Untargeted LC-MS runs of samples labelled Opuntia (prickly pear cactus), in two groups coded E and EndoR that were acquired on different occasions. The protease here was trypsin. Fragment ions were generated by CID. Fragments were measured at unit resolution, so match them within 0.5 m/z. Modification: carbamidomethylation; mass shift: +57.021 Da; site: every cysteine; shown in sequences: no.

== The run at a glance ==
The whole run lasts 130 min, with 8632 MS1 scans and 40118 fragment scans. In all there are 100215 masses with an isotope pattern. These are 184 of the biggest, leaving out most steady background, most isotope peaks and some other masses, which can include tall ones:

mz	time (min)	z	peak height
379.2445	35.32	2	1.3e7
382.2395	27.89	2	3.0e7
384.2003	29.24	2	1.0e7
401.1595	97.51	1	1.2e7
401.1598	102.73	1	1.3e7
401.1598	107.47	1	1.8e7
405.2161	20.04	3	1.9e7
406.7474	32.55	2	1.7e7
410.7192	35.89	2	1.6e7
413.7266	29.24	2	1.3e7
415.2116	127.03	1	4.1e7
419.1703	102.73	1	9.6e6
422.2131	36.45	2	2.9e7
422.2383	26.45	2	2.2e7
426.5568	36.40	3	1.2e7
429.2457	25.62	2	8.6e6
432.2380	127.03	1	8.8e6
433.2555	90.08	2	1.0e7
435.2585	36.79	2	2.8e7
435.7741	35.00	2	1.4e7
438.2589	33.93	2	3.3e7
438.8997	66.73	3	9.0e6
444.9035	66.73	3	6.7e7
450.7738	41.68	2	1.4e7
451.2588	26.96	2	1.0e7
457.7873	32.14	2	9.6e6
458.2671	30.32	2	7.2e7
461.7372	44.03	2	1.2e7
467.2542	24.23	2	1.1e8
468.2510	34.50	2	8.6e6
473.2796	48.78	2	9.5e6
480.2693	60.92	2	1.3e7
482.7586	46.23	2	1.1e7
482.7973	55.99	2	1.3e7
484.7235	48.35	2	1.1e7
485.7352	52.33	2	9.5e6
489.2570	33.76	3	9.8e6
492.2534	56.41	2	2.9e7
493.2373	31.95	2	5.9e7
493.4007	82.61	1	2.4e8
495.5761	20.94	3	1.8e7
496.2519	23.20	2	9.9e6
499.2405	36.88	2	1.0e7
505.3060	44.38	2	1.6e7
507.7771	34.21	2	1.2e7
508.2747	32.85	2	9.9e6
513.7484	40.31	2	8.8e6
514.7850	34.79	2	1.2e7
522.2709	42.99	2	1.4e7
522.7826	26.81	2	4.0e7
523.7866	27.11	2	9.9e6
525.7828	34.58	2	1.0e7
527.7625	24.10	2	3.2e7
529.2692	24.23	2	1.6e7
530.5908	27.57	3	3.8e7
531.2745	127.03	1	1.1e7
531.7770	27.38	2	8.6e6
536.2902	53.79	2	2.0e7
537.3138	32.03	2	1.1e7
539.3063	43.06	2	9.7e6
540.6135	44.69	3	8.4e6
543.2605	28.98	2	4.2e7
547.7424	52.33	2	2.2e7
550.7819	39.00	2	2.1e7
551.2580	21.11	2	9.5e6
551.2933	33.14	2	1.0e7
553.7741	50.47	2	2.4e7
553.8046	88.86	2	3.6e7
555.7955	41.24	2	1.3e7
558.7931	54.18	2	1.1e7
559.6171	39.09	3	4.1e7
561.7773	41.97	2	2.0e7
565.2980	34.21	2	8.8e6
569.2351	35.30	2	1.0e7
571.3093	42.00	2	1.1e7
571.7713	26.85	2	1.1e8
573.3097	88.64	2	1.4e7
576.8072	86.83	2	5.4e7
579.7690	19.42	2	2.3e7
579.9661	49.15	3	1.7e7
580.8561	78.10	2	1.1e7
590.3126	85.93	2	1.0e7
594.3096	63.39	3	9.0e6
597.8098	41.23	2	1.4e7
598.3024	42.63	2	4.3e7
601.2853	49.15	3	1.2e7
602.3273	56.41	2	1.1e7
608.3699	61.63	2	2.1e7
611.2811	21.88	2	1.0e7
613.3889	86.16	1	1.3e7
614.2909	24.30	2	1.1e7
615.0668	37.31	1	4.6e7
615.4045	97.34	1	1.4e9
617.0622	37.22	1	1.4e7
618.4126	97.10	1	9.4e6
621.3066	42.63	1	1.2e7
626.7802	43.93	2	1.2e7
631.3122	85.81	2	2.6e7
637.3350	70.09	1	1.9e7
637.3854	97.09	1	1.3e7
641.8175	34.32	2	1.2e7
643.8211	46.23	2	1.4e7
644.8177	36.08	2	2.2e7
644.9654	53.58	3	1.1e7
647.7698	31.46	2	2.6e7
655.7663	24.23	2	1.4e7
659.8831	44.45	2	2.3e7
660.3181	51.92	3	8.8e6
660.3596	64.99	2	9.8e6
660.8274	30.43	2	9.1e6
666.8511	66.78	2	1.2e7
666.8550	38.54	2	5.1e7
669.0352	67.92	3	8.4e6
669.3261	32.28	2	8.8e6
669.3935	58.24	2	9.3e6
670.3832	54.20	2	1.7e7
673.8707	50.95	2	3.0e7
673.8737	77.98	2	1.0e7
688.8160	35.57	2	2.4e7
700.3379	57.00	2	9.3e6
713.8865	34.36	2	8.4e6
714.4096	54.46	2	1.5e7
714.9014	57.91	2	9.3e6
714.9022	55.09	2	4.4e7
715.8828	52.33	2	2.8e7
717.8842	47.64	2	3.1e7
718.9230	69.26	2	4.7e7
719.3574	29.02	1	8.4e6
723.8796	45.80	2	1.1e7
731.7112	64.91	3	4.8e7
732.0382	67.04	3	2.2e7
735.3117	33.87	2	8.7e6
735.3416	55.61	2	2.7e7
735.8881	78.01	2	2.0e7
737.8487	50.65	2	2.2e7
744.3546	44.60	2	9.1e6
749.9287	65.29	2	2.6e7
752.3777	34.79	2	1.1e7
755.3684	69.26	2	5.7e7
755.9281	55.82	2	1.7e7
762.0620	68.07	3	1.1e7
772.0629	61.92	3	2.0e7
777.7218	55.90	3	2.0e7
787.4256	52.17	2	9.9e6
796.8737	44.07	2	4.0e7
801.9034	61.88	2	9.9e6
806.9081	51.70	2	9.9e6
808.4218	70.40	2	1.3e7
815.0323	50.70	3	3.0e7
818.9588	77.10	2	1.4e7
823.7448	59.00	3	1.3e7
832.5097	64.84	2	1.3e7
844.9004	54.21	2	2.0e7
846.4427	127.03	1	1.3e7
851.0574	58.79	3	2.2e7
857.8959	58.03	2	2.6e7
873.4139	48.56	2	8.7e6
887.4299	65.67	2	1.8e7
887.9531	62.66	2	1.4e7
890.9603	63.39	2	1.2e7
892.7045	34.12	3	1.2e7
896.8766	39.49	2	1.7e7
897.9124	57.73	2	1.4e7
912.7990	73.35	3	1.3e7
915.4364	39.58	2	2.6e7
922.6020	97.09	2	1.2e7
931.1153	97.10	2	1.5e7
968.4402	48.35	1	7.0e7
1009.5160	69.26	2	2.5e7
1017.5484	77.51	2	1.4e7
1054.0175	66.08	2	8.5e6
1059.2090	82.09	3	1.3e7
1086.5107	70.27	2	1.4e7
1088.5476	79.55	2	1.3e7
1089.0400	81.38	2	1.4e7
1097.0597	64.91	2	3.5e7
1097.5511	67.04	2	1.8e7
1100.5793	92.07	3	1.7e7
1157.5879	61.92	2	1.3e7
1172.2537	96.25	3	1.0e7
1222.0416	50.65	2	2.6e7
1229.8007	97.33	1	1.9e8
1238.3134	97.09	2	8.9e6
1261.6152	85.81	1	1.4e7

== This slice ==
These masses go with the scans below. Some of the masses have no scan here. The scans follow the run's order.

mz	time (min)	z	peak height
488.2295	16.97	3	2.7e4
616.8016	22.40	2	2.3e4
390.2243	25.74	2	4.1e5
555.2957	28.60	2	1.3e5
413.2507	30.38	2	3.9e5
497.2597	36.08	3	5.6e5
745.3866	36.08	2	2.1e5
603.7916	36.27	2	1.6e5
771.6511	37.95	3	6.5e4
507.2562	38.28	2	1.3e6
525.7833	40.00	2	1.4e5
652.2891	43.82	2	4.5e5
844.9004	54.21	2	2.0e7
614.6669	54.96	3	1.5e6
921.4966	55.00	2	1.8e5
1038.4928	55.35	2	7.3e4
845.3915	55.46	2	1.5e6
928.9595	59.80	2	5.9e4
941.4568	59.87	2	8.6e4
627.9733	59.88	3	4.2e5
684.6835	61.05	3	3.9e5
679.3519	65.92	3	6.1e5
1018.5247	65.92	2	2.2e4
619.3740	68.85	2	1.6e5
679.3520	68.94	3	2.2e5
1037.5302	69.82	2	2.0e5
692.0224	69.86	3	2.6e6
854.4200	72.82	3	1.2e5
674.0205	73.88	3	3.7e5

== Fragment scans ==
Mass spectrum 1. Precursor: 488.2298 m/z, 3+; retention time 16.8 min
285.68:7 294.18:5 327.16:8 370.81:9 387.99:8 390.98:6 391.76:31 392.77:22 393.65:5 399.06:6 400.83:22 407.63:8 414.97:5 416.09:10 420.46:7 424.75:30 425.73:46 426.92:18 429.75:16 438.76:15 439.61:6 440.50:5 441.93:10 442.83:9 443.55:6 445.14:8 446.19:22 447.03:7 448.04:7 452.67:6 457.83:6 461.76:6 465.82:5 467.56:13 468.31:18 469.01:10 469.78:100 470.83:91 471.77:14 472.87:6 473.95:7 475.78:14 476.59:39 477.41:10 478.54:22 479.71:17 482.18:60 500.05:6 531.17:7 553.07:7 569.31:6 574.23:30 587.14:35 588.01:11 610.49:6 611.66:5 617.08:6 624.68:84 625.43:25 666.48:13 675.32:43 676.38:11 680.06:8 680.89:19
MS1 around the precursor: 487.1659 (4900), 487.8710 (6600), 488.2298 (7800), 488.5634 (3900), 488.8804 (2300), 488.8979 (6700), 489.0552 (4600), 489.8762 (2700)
Peak annotations: b7^2+ (438.76), b8^2+ or y4-18 (482.18), y5-18 (569.31), y5 (587.14), y5 13C (588.01), y10^2+ (624.68), y11^2+ (675.32)
Proposed peptides:
1) LTSHNCYSQQPK | probable, 95%

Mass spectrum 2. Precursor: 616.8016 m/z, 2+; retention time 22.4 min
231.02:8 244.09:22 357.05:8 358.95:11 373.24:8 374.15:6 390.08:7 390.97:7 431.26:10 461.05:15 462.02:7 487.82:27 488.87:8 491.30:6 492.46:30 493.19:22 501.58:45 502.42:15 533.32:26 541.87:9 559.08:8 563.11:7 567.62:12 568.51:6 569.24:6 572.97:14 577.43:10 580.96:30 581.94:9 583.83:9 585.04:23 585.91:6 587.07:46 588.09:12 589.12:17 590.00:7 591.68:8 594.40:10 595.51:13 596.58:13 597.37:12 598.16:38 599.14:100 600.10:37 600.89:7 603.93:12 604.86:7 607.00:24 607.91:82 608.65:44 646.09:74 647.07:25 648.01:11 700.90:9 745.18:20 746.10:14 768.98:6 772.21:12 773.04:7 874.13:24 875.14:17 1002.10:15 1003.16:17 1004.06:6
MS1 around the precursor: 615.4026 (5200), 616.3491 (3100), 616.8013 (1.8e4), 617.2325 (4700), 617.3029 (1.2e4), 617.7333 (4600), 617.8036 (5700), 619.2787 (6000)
Peak annotations: b2 (231.02), b3 (358.95), y8^2+ (373.24), y4 (390.08), y5 (461.05), y10^2+ (501.58), a5 (559.08), b5 (587.07), b5 13C (588.09), y6 (589.12), y6 13C (590.00), prec-18^2+ (607.91), prec-17^2+ (608.65), y7 (646.09), y7 13C (647.07), y8 (745.18), b7 (772.21), b7 13C (773.04), y9 (874.13), y9 13C (875.14)
Proposed peptides:
1) MVQEVGQAGADK | secure, 99%

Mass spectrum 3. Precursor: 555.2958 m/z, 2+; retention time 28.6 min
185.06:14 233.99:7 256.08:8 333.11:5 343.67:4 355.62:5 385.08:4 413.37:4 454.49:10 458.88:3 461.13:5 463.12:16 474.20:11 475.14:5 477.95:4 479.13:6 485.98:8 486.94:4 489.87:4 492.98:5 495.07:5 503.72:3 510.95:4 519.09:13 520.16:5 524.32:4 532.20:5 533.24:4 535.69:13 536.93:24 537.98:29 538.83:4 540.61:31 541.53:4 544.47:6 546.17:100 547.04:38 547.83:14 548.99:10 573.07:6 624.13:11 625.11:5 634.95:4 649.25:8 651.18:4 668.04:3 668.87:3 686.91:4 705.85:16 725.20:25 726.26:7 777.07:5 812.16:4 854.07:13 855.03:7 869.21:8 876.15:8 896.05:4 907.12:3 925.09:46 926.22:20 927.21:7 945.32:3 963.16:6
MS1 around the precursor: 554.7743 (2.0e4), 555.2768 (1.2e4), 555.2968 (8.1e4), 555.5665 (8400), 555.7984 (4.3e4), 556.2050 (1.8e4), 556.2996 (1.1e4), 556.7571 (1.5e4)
Peak annotations: b2 (185.06), y2 (233.99), b3 (256.08), y3 (333.11), b4 (385.08), y4 (461.13), y8^2+ (463.12), b5 (485.98), prec-18^2+ (546.17), y5 (624.13), y5 13C (625.11), b6 (649.25), y6 (725.20), y6 13C (726.26), b7 (777.07), y7 (854.07), y7 13C (855.03), b8 (876.15), y8 (925.09), y8 13C (926.22), b9-18 (945.32), b9 (963.16)
Proposed peptides:
1) ALAETYQVSK | secure, 99%

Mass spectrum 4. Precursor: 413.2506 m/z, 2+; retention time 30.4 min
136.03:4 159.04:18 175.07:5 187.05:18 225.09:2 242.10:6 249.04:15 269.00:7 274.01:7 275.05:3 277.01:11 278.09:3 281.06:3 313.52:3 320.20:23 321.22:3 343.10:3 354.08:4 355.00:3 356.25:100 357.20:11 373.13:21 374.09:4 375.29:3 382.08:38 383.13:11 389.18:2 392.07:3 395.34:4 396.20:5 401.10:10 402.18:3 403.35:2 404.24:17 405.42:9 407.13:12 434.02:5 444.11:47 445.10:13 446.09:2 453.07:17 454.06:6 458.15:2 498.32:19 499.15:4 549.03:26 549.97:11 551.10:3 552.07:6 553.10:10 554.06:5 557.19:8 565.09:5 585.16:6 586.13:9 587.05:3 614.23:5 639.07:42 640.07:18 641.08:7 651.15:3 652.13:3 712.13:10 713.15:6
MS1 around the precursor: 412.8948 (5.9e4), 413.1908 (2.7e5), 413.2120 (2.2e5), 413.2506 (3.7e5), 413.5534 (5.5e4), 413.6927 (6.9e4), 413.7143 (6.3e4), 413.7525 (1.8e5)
Peak annotations: none made
Proposed peptides: unassigned

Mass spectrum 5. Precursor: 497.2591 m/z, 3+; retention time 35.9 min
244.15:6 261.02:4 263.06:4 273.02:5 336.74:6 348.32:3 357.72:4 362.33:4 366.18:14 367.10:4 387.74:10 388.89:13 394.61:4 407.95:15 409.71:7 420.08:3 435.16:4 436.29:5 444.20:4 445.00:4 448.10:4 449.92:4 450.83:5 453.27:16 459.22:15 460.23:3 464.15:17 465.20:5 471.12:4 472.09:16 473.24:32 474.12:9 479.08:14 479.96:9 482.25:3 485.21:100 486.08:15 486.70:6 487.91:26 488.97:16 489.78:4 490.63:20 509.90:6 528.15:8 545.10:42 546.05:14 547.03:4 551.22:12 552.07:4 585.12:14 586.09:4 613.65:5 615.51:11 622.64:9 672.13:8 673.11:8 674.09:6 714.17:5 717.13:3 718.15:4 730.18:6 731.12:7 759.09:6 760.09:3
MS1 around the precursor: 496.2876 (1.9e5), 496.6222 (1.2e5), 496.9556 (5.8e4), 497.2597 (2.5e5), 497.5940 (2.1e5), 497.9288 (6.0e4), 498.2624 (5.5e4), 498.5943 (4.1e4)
Peak annotations: y2 (261.02), y6^2+ (366.18), y3 (388.89), y8^2+ (453.27), b8-18^2+ (464.15), b4 (472.09), b8^2+ (473.24), y5 (545.10), y5 13C (546.05), b10^2+ (551.22), b5 (585.12), b5 13C (586.09), y6 (731.12)
Proposed peptides:
1) DKEVISSWGVQNK | secure, 99%

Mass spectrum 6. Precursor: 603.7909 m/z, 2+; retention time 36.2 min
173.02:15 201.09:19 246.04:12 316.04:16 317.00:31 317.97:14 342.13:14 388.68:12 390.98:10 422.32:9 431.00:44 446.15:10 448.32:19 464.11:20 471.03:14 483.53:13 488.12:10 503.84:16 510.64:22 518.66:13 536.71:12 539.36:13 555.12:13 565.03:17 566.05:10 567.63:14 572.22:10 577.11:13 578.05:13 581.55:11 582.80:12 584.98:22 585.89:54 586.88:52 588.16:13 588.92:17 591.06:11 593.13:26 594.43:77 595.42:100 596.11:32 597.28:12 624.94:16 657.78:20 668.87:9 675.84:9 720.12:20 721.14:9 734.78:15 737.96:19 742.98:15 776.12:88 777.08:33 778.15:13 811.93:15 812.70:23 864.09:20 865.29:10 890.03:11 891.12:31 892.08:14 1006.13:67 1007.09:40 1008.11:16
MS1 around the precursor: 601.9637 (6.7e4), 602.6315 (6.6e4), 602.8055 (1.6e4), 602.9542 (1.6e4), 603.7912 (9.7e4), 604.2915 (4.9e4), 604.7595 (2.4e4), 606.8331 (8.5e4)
Peak annotations: a2 (173.02), b2 (201.09), y2 (246.04), b3 (316.04), y3 (317.00), y7^2+ (388.68), b4 (431.00), y8^2+ or y4-18 (446.15), y4 (464.11), y5 (565.03), prec-18^2+ (594.43), prec-17^2+ (595.42), b7 (742.98), y7 (776.12), y7 13C (777.08), b8 (890.03), y8 (891.12), y8 13C (892.08), y9 (1006.13), y9 13C (1007.09)
Proposed peptides:
1) SLDDPNTFAAR | secure, 99%

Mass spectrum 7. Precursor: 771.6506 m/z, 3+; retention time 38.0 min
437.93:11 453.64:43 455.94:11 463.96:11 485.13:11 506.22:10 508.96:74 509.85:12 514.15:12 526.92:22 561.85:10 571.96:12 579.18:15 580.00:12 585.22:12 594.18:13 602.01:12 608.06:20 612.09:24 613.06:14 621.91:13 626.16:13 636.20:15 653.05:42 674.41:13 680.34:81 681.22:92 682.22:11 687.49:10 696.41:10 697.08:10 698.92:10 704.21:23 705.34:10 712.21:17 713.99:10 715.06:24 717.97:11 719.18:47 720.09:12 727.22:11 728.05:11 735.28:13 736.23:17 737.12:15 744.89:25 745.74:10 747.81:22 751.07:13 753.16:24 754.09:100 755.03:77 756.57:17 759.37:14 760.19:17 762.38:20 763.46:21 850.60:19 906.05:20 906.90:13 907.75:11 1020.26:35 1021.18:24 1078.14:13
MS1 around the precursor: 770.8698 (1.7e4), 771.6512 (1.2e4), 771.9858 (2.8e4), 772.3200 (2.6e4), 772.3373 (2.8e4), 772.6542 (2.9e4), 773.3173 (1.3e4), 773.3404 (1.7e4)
Peak annotations: y7^2+ (453.64), y3 (463.96), y4 (579.18), y5 (680.34), b12^2+ (704.21), y11^2+ (712.21), y17^3+ (719.18), b7 (727.22), y8 (1020.26), y8 13C (1021.18), y17^2+ (1078.14)
Proposed peptides:
1) ASDPLENYCKDNPETDECR | secure, 99%

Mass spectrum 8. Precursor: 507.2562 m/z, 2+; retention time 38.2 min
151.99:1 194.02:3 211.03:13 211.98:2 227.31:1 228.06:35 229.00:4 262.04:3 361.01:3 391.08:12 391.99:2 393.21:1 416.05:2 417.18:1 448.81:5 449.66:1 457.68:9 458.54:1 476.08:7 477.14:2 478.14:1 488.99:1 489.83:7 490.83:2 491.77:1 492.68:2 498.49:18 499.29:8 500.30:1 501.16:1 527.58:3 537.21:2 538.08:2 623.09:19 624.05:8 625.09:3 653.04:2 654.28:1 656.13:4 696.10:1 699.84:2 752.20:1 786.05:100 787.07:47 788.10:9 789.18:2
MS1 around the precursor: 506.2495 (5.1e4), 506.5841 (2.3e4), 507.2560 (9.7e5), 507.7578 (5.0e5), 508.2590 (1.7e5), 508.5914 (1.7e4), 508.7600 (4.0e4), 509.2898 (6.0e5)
Peak annotations: b2-17 (211.03), b2 (228.06), y2 (262.04), y3 (361.01), b3 (391.08), b3 13C (391.99), y7^2+ (457.68), y4 (476.08), y4 13C (477.14), y5 (623.09), y5 13C (624.05), y6 (786.05), y6 13C (787.07)
Proposed peptides:
1) VQYFDVSR | secure, 99%

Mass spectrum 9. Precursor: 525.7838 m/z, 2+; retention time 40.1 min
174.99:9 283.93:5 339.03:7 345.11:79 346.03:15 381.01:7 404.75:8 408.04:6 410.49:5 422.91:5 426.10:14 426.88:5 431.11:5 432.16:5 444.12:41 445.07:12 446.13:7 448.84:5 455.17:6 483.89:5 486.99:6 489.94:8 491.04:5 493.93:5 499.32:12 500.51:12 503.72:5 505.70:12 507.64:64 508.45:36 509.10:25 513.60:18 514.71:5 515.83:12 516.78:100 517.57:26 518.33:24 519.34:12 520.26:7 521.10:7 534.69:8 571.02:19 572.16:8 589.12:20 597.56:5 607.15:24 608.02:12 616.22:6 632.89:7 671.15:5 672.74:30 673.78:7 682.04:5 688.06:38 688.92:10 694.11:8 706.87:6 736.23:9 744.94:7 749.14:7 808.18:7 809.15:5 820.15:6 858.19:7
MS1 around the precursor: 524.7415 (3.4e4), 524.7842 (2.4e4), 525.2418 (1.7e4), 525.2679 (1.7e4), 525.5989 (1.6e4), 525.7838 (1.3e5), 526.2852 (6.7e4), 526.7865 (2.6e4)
Peak annotations: y1 (174.99), b3-18 (339.03), y3 (345.11), b4-18 (426.10), y4 or b4 (444.12), prec-18^2+ (516.78), b5-18 (589.12), b5 (607.15), b5 13C (608.02)
Proposed peptides:
1) ELNSYVGLR | probable, 95%

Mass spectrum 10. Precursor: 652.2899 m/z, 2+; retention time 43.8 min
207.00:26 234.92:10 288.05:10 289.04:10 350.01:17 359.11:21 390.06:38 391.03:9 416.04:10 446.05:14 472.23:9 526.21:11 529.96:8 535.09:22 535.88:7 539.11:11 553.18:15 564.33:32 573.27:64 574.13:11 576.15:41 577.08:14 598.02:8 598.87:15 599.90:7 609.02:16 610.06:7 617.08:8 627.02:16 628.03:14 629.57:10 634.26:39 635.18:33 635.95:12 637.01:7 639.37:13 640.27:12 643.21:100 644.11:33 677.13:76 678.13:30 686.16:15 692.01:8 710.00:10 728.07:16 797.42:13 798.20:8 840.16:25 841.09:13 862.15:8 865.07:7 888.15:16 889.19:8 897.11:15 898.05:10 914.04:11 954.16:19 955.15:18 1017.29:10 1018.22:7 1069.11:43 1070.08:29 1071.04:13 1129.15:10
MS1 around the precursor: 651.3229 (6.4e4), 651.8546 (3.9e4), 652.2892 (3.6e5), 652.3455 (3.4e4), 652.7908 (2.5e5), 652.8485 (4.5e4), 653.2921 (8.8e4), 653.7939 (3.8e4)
Peak annotations: a2 (207.00), b2 (234.92), b3 (350.01), y3 (390.06), y3 13C (391.03), b5-18 (446.05), y9^2+ (535.09), y4 (576.15), y4 13C (577.08), b6 (627.02), prec-18^2+ (643.21), y5 (677.13), y5 13C (678.13), b7-18 (710.00), b7 (728.07), y6 (840.16), y6 13C (841.09), y7 (897.11), y7 13C (898.05), b8 (914.04), y8 (954.16), y9 (1069.11), y9 13C (1070.08), b10 (1129.15)
Proposed peptides:
1) SFDGGYTWTNR | secure, 99%

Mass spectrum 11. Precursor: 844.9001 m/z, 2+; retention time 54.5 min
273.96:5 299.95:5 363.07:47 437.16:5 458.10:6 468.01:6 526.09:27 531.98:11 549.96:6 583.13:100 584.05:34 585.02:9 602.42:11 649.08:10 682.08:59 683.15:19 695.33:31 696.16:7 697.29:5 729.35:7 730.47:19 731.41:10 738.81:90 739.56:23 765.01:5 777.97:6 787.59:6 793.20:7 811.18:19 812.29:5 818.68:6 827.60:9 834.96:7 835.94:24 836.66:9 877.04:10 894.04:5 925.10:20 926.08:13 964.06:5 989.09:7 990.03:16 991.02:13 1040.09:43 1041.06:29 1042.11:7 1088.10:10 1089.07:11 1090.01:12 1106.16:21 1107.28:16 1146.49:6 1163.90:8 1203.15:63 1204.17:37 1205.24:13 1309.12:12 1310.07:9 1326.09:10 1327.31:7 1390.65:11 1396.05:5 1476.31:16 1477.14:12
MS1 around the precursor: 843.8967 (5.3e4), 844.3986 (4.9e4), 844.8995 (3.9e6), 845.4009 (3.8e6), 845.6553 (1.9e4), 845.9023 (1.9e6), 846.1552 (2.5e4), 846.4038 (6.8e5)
Peak annotations: b3 (299.95), y3 (363.07), a4 (458.10), b4-18 (468.01), y4 (526.09), y5 (583.13), y5 13C (584.05), y10^2+ (602.42), b5 (649.08), y6 (682.08), y6 13C (683.15), y11^2+ (695.33), y12^2+ (738.81), y7-18 (793.20), y7 (811.18), y7 13C (812.29), prec-18^2+ (835.94), y8 (925.10), y8 13C (926.08), b8-18 (989.09), b8-17 (990.03), b8-17 13C (991.02), y9 (1040.09), y9 13C (1041.06), b9 (1106.16), b9 13C (1107.28), y10 (1203.15), y10 13C (1204.17), y12 (1476.31), y12 13C (1477.14)
Proposed peptides:
1) LVSWYDNEVGYSTR | secure, 99%

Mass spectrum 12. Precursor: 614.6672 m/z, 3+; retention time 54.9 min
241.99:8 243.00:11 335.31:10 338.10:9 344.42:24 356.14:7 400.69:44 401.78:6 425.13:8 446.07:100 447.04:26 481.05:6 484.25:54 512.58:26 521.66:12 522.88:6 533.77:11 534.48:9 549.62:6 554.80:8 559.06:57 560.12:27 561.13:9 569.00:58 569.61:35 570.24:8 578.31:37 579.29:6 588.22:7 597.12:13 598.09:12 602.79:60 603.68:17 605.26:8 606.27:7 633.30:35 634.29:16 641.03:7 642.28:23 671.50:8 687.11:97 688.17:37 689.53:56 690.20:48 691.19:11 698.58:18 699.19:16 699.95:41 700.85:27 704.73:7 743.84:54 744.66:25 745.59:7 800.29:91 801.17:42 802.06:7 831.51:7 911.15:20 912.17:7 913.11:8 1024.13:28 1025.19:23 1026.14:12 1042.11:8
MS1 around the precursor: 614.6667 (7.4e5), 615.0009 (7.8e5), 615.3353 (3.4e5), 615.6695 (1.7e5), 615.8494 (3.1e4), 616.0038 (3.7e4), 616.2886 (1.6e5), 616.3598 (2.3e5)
Peak annotations: b2 (243.00), y7^2+ (400.69), y4 (446.07), y4 13C (447.04), b10^2+ (521.66), y5 (559.06), y5 13C (560.12), b11^2+ (578.31), b6-18 (597.12), y11-18^2+ (605.26), b12-18^2+ (633.30), b12^2+ (642.28), y6 (687.11), y6 13C (688.17), y7 (800.29), y7 13C (801.17)
Proposed peptides:
1) ELVSGEKEGLLQLPSDK | probable, 90%

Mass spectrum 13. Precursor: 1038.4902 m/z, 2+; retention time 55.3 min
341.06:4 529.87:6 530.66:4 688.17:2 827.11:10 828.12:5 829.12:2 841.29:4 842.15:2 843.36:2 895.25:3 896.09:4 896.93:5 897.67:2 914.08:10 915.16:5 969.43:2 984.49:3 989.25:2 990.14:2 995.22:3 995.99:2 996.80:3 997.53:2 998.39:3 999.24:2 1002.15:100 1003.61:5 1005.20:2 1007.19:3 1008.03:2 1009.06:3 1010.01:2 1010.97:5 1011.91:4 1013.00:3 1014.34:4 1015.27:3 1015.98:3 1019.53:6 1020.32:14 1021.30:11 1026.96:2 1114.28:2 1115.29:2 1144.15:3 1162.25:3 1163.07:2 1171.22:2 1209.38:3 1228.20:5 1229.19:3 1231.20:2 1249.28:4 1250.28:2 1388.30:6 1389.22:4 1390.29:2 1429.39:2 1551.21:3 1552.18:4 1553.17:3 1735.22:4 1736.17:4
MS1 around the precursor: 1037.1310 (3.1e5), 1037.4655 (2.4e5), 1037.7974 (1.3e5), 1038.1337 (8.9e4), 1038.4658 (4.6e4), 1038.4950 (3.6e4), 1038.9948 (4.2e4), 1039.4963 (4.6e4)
Peak annotations: y3 (341.06), b6 (688.17), y7 (827.11), y7 13C (828.12), y8-18 (896.09), y8 (914.08), y8 13C (915.16), y10 (1114.28), b11-18 (1144.15), b11 (1162.25), b11 13C (1163.07), y11 (1171.22), y12 (1228.20), y12 13C (1229.19), b12-18 (1231.20), b12 (1249.28), b12 13C (1250.28), y13 (1388.30), y13 13C (1389.22)
Proposed peptides:
1) SPVLQYCGGSLSPEMEPPK | secure, 99%

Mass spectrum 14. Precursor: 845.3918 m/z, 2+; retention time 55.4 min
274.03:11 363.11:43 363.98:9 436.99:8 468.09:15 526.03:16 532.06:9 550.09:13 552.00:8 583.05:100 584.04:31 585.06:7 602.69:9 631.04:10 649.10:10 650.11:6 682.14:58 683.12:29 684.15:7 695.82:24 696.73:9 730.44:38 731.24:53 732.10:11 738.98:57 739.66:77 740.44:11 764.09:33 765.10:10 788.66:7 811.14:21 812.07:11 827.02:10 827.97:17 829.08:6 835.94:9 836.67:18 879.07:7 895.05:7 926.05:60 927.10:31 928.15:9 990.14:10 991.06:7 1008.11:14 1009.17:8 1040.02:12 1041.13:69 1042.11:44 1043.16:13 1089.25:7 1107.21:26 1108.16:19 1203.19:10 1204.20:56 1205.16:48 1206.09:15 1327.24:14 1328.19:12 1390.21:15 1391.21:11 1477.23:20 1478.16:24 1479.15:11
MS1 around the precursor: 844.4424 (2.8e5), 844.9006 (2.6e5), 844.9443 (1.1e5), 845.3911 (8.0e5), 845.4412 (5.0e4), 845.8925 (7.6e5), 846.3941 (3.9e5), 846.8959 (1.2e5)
Relative to scan 11, this peptide measures about 0.98 Da heavier. Recurring here: scan 11's b5, y3, y4, y5, y6, y7, y10^2+ and y11^2+.
Peak annotations: y3 (363.11), y3 13C (363.98), b4-18 (468.09), y4 (526.03), y5 (583.05), y5 13C (584.04), y10^2+ (602.69), b5-18 (631.04), b5 (649.10), y6 (682.14), y6 13C (683.12), y11^2+ (695.82), y12^2+ (739.66), b6 (764.09), b6 13C (765.10), y13^2+ (788.66), y7 (811.14), y7 13C (812.07), prec-18^2+ (835.94), b7 (879.07), y8 (926.05), y8 13C (927.10), b8-18 (990.14), b8 (1008.11), b8 13C (1009.17), y9 (1041.13), y9 13C (1042.11), b9-18 (1089.25), b9 (1107.21), b9 13C (1108.16), y10 (1204.20), y10 13C (1205.16), b11 (1327.24), b11 13C (1328.19), y11 (1390.21), y11 13C (1391.21), y12 (1477.23)
Proposed peptides:
1) LVSWYDN(+0.98)EVGYSTR | secure, 98%

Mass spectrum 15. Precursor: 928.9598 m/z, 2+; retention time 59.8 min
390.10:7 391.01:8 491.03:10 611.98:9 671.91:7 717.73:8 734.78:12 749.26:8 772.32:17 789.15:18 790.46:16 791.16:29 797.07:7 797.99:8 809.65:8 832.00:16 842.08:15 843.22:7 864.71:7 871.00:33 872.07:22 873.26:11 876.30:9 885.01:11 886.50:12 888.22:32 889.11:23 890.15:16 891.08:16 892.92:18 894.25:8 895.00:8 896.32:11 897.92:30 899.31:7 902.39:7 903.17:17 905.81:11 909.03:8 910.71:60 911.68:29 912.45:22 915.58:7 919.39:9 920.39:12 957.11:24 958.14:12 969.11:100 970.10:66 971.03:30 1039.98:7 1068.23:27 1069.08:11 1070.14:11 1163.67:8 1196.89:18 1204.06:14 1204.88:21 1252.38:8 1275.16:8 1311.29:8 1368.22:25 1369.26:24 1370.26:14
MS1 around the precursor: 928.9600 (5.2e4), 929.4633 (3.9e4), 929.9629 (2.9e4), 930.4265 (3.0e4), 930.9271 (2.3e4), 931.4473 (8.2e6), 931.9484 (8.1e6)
Peak annotations: b3 (390.10), y5 (491.03), b7 (789.15), b8 (888.22), b8 13C (889.11), y9 (969.11), y9 13C (970.10), y10 (1068.23), y10 13C (1069.08), y12 (1311.29), y13 (1368.22), y13 13C (1369.26)
Proposed peptides:
1) YILVGNEVPSYMSEGAK | secure, 99%

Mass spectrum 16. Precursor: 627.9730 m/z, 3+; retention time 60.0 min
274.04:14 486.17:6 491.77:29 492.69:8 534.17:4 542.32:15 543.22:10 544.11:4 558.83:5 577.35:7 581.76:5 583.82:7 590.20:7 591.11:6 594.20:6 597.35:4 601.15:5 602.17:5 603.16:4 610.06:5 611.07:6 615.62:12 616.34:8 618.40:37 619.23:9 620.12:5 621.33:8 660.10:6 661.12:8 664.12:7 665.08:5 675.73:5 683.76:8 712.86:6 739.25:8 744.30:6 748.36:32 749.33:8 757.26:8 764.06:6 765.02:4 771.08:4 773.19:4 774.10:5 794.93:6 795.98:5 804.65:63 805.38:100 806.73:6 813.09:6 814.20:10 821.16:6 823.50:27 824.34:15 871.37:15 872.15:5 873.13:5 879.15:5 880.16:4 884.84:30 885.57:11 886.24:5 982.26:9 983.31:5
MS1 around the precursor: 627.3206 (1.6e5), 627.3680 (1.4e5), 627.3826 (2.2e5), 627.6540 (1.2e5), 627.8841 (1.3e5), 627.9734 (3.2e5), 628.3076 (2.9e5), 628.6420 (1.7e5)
Peak annotations: b2 (274.04), y10^2+ (583.82), b12-18^2+ (661.12), y12^2+ (683.76), y13^2+ (748.36), b14^2+ (794.93), y14^2+ (805.38), y15^2+ (884.84)
Proposed peptides:
1) ICIEAESSLDYGHIFK | secure, 99%

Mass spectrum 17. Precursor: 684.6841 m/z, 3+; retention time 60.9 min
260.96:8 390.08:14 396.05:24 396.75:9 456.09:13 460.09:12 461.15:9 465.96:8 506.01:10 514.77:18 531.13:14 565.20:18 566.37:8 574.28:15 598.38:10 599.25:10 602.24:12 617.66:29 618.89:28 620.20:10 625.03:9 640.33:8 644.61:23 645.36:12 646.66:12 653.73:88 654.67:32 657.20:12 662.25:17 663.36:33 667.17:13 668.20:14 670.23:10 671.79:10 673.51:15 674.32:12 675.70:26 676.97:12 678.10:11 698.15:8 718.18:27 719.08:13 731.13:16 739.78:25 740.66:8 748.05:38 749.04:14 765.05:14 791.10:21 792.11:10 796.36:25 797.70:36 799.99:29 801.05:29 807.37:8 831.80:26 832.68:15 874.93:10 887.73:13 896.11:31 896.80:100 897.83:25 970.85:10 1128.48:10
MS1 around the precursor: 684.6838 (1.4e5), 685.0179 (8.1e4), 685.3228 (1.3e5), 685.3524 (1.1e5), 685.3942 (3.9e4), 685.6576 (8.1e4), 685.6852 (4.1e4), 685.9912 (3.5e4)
Peak annotations: b2 (260.96), b3 (390.08), y5 (565.20), y5 13C (566.37), b5 (574.28), b11^2+ (644.61), y12^2+ (675.70), y13^2+ (739.78), y14^2+ (796.36), y15^2+ (831.80), b16^2+ (896.11), y16^2+ (896.80)
Proposed peptides:
1) LM(+15.99)EAIEDLKLDSIVM(+15.99)GSR | secure, 99%

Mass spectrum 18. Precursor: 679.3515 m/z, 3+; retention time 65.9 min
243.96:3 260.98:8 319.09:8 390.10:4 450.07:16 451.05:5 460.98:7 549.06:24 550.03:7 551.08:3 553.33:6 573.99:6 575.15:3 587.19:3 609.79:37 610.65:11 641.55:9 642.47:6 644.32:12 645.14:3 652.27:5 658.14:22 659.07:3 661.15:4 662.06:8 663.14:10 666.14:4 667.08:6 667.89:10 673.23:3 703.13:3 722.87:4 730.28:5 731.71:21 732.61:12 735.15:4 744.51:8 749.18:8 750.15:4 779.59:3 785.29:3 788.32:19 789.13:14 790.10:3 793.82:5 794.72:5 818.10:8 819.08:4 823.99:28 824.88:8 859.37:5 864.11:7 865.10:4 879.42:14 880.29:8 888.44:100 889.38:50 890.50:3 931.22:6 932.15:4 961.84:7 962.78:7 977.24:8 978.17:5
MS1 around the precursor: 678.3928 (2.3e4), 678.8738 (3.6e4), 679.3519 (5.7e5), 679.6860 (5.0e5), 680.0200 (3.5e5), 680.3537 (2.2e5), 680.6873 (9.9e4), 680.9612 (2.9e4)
Relative to scan 17, this peptide measures about 16.00 Da lighter. Shared peaks include scan 17's b2, b3, b5 and b11^2+. Shifted by that mass, divided by the ion's charge: that scan's y5 to 549.06, y13^2+ to 731.71, y14^2+ to 788.32, y15^2+ to 823.99, y16^2+ to 888.44.
Peak annotations: b2 (260.98), y3 (319.09), b3 (390.10), y4 (450.07), y4 13C (451.05), b4 (460.98), y5 (549.06), y5 13C (550.03), y10^2+ (553.33), b5 (573.99), b5 13C (575.15), y11^2+ (609.79), y17^3+ (641.55), b11^2+ (644.32), y12-18^2+ (658.14), y6 (662.06), b6 (703.13), y13^2+ (731.71), y7 (749.18), y7 13C (750.15), y14^2+ (788.32), b14^2+ (793.82), b7 (818.10), b7 13C (819.08), y15^2+ (823.99), b15^2+ (859.37), y8 (864.11), y8 13C (865.10), y16^2+ (888.44), y17^2+ (961.84), y9 (977.24), y9 13C (978.17)
Proposed peptides:
1) LM(+15.99)EAIEDLKLDSIVMGSR | secure, 99%

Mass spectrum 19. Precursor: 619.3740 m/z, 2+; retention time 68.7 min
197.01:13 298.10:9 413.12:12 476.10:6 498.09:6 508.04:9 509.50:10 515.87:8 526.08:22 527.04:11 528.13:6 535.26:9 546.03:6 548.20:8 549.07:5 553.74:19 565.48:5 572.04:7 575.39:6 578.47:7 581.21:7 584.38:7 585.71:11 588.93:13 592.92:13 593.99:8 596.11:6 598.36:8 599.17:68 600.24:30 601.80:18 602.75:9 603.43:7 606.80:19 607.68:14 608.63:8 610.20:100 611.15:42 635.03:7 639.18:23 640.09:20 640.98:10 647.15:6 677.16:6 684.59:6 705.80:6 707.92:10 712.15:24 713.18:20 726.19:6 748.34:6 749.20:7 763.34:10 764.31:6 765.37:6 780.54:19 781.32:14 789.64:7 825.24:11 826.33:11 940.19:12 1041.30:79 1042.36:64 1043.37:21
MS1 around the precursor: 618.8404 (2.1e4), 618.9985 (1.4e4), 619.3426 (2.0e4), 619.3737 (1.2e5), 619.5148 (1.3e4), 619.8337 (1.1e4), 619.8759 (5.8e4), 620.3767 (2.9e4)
Peak annotations: b2 (197.01), b3 (298.10), b4 (413.12), a5 (498.09), b5-18 (508.04), b5 (526.08), y5-18 (581.21), y5 (599.17), y5 13C (600.24), prec-18^2+ (610.20), b6 (639.18), y6 (712.15), y7 (825.24), y8 (940.19), y9 (1041.30), y9 13C (1042.36)
Proposed peptides:
1) PVTDLIPLIEK | secure, 98%

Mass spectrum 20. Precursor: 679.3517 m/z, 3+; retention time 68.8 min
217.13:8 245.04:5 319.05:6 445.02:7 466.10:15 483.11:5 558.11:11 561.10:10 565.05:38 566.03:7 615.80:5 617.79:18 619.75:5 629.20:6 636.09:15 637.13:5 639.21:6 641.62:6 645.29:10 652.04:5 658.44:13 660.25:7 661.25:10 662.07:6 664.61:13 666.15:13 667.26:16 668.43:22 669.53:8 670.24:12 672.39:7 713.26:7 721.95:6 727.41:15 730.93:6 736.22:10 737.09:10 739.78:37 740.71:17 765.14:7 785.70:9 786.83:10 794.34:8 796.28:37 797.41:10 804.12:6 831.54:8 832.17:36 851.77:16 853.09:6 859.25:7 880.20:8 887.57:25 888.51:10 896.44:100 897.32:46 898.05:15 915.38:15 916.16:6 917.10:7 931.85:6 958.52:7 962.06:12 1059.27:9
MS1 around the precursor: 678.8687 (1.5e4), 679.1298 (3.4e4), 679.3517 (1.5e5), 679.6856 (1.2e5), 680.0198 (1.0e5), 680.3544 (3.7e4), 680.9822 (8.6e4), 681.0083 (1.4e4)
The same precursor as scan 18, but 3 min later. A modification may sit on another residue here, which would move the fragments between the two sites. Shared peaks include that scan's b15^2+, y3 and y17^2+.
Peak annotations: a2 (217.13), y3 (319.05), b4 (445.02), y4 (466.10), b5 (558.11), y10^2+ (561.10), y5 (565.05), y5 13C (566.03), y11^2+ (617.79), y6-18 (660.25), y6-17 (661.25), y6-17 13C (662.07), b13-18^2+ (727.41), b13^2+ (736.22), y13^2+ (739.78), y7 (765.14), b14^2+ (785.70), y14^2+ (796.28), y15^2+ (832.17), b15^2+ (859.25), y8 (880.20), y16^2+ (896.44), b8 (915.38), y17^2+ (962.06)
Proposed peptides:
1) LMEAIEDLKLDSIVM(+15.99)GSR | secure, 99%

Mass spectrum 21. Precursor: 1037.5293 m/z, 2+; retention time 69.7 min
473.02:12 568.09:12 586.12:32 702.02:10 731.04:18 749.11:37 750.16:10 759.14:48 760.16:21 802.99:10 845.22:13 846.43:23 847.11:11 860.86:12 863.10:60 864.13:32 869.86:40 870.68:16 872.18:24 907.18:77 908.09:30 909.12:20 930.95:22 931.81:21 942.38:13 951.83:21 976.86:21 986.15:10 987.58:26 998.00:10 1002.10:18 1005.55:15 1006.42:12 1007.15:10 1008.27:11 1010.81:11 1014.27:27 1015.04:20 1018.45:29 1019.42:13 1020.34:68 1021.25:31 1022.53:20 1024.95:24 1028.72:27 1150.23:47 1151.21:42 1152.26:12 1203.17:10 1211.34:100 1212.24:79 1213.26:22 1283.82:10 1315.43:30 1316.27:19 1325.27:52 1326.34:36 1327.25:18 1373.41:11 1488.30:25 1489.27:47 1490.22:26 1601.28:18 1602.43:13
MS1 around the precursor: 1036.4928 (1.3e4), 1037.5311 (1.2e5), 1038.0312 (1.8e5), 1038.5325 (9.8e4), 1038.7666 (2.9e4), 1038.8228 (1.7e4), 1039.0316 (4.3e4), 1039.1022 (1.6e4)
Peak annotations: b4 (473.02), b5-18 (568.09), b5 (586.12), y5 (702.02), b6-18 (731.04), b6 (749.11), b6 13C (750.16), y6 (759.14), y6 13C (760.16), b7-18 (845.22), b7 (863.10), b7 13C (864.13), y14^2+ (869.86), y7 (872.18), y8 (986.15), y16^2+ (1002.10), y10 (1211.34), y10 13C (1212.24), b11 (1315.43), b11 13C (1316.27), y11 (1325.27), y11 13C (1326.34), y12 (1488.30)
Proposed peptides:
1) ATYHLYNPQNIGWDLLR | secure, 99%

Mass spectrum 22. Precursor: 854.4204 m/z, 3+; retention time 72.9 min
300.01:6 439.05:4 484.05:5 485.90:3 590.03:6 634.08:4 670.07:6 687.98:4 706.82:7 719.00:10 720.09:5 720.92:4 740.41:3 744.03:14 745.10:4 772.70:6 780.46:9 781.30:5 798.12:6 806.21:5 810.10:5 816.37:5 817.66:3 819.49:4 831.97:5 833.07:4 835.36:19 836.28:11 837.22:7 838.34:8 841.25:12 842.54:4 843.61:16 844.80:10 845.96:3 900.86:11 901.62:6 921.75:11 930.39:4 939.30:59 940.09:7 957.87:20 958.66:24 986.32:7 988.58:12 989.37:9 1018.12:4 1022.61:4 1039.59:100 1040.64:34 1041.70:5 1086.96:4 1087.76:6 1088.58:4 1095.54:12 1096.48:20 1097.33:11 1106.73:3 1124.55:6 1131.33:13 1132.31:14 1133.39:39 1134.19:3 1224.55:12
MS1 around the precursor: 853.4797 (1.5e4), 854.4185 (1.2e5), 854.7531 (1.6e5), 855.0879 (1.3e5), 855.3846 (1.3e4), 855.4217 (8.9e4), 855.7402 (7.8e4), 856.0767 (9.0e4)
Peak annotations: b3 (300.01), y11^2+ (706.82), y12^2+ (780.46), y13-18^2+ (835.36), y14^2+ (900.86), b15^2+ (921.75), y15^2+ (957.87), y16^2+ (1039.59), y17^2+ (1096.48), y20^2+ (1224.55)
Proposed peptides:
1) LGEALYNIQFEQHWLEAQTDR | secure, 99%

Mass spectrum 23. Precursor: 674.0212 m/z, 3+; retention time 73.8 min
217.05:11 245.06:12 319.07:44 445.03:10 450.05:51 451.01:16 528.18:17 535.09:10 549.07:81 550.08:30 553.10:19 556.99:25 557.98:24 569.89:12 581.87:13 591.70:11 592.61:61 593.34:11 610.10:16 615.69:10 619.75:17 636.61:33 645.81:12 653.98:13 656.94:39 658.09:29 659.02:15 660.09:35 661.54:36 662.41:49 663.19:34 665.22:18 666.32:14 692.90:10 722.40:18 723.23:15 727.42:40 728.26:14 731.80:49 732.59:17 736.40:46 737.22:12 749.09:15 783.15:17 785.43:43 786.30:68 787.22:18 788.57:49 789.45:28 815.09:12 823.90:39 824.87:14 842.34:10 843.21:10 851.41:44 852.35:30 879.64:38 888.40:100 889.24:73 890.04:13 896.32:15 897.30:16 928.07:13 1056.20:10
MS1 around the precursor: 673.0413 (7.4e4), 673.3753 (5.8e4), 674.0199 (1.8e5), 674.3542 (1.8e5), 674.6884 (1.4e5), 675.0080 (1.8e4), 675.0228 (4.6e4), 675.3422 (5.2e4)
Relative to scan 18, the neutral mass is about 15.99 Da lighter. The peaks in common include that scan's y5, y6, y10^2+, y11^2+, y13^2+, y14^2+, y15^2+ and y16^2+. Moved by the same mass, divided by the ion's charge: that scan's b2 to 245.06, b4 to 445.03, b14^2+ to 786.30, b15^2+ to 851.41.
Peak annotations: a2 (217.05), b2 (245.06), y3 (319.07), b4 (445.03), y4 (450.05), y4 13C (451.01), y5 (549.07), y5 13C (550.08), y10^2+ (553.10), b10-18^2+ (569.89), y16^3+ (592.61), y11^2+ (610.10), b11^2+ or y17^3+ (636.61), y6 (662.41), b13-18^2+ (727.42), y13^2+ (731.80), b13^2+ (736.40), b14^2+ (786.30), y14^2+ (788.57), y15^2+ (823.90), b15-18^2+ (842.34), b15^2+ (851.41), y16^2+ (888.40), b8-18 (897.30)
Proposed peptides:
1) LMEAIEDLKLDSIVMGSR | secure, 99%

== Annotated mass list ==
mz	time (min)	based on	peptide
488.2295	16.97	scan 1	LTSHNCYSQQPK
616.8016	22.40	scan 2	MVQEVGQAGADK
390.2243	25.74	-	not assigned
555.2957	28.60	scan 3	ALAETYQVSK
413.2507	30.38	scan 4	not assigned
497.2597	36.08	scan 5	DKEVISSWGVQNK
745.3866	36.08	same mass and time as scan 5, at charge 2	DKEVISSWGVQNK
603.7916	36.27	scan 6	SLDDPNTFAAR
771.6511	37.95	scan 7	ASDPLENYCKDNPETDECR
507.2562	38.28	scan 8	VQYFDVSR
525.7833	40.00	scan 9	ELNSYVGLR
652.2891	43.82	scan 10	SFDGGYTWTNR
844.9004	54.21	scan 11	LVSWYDNEVGYSTR
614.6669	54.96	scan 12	ELVSGEKEGLLQLPSDK
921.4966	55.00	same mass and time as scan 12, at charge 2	ELVSGEKEGLLQLPSDK
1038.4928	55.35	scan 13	SPVLQYCGGSLSPEMEPPK
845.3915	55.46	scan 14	LVSWYDN(+0.98)EVGYSTR
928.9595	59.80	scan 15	YILVGNEVPSYMSEGAK
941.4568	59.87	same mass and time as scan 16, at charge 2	ICIEAESSLDYGHIFK
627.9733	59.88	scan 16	ICIEAESSLDYGHIFK
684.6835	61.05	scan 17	LM(+15.99)EAIEDLKLDSIVM(+15.99)GSR
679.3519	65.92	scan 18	LM(+15.99)EAIEDLKLDSIVMGSR
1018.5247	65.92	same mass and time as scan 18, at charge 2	LM(+15.99)EAIEDLKLDSIVMGSR
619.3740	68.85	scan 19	PVTDLIPLIEK
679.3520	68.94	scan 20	LMEAIEDLKLDSIVM(+15.99)GSR
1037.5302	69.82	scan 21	ATYHLYNPQNIGWDLLR
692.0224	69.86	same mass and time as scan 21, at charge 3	ATYHLYNPQNIGWDLLR
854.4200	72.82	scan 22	LGEALYNIQFEQHWLEAQTDR
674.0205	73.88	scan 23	LMEAIEDLKLDSIVMGSR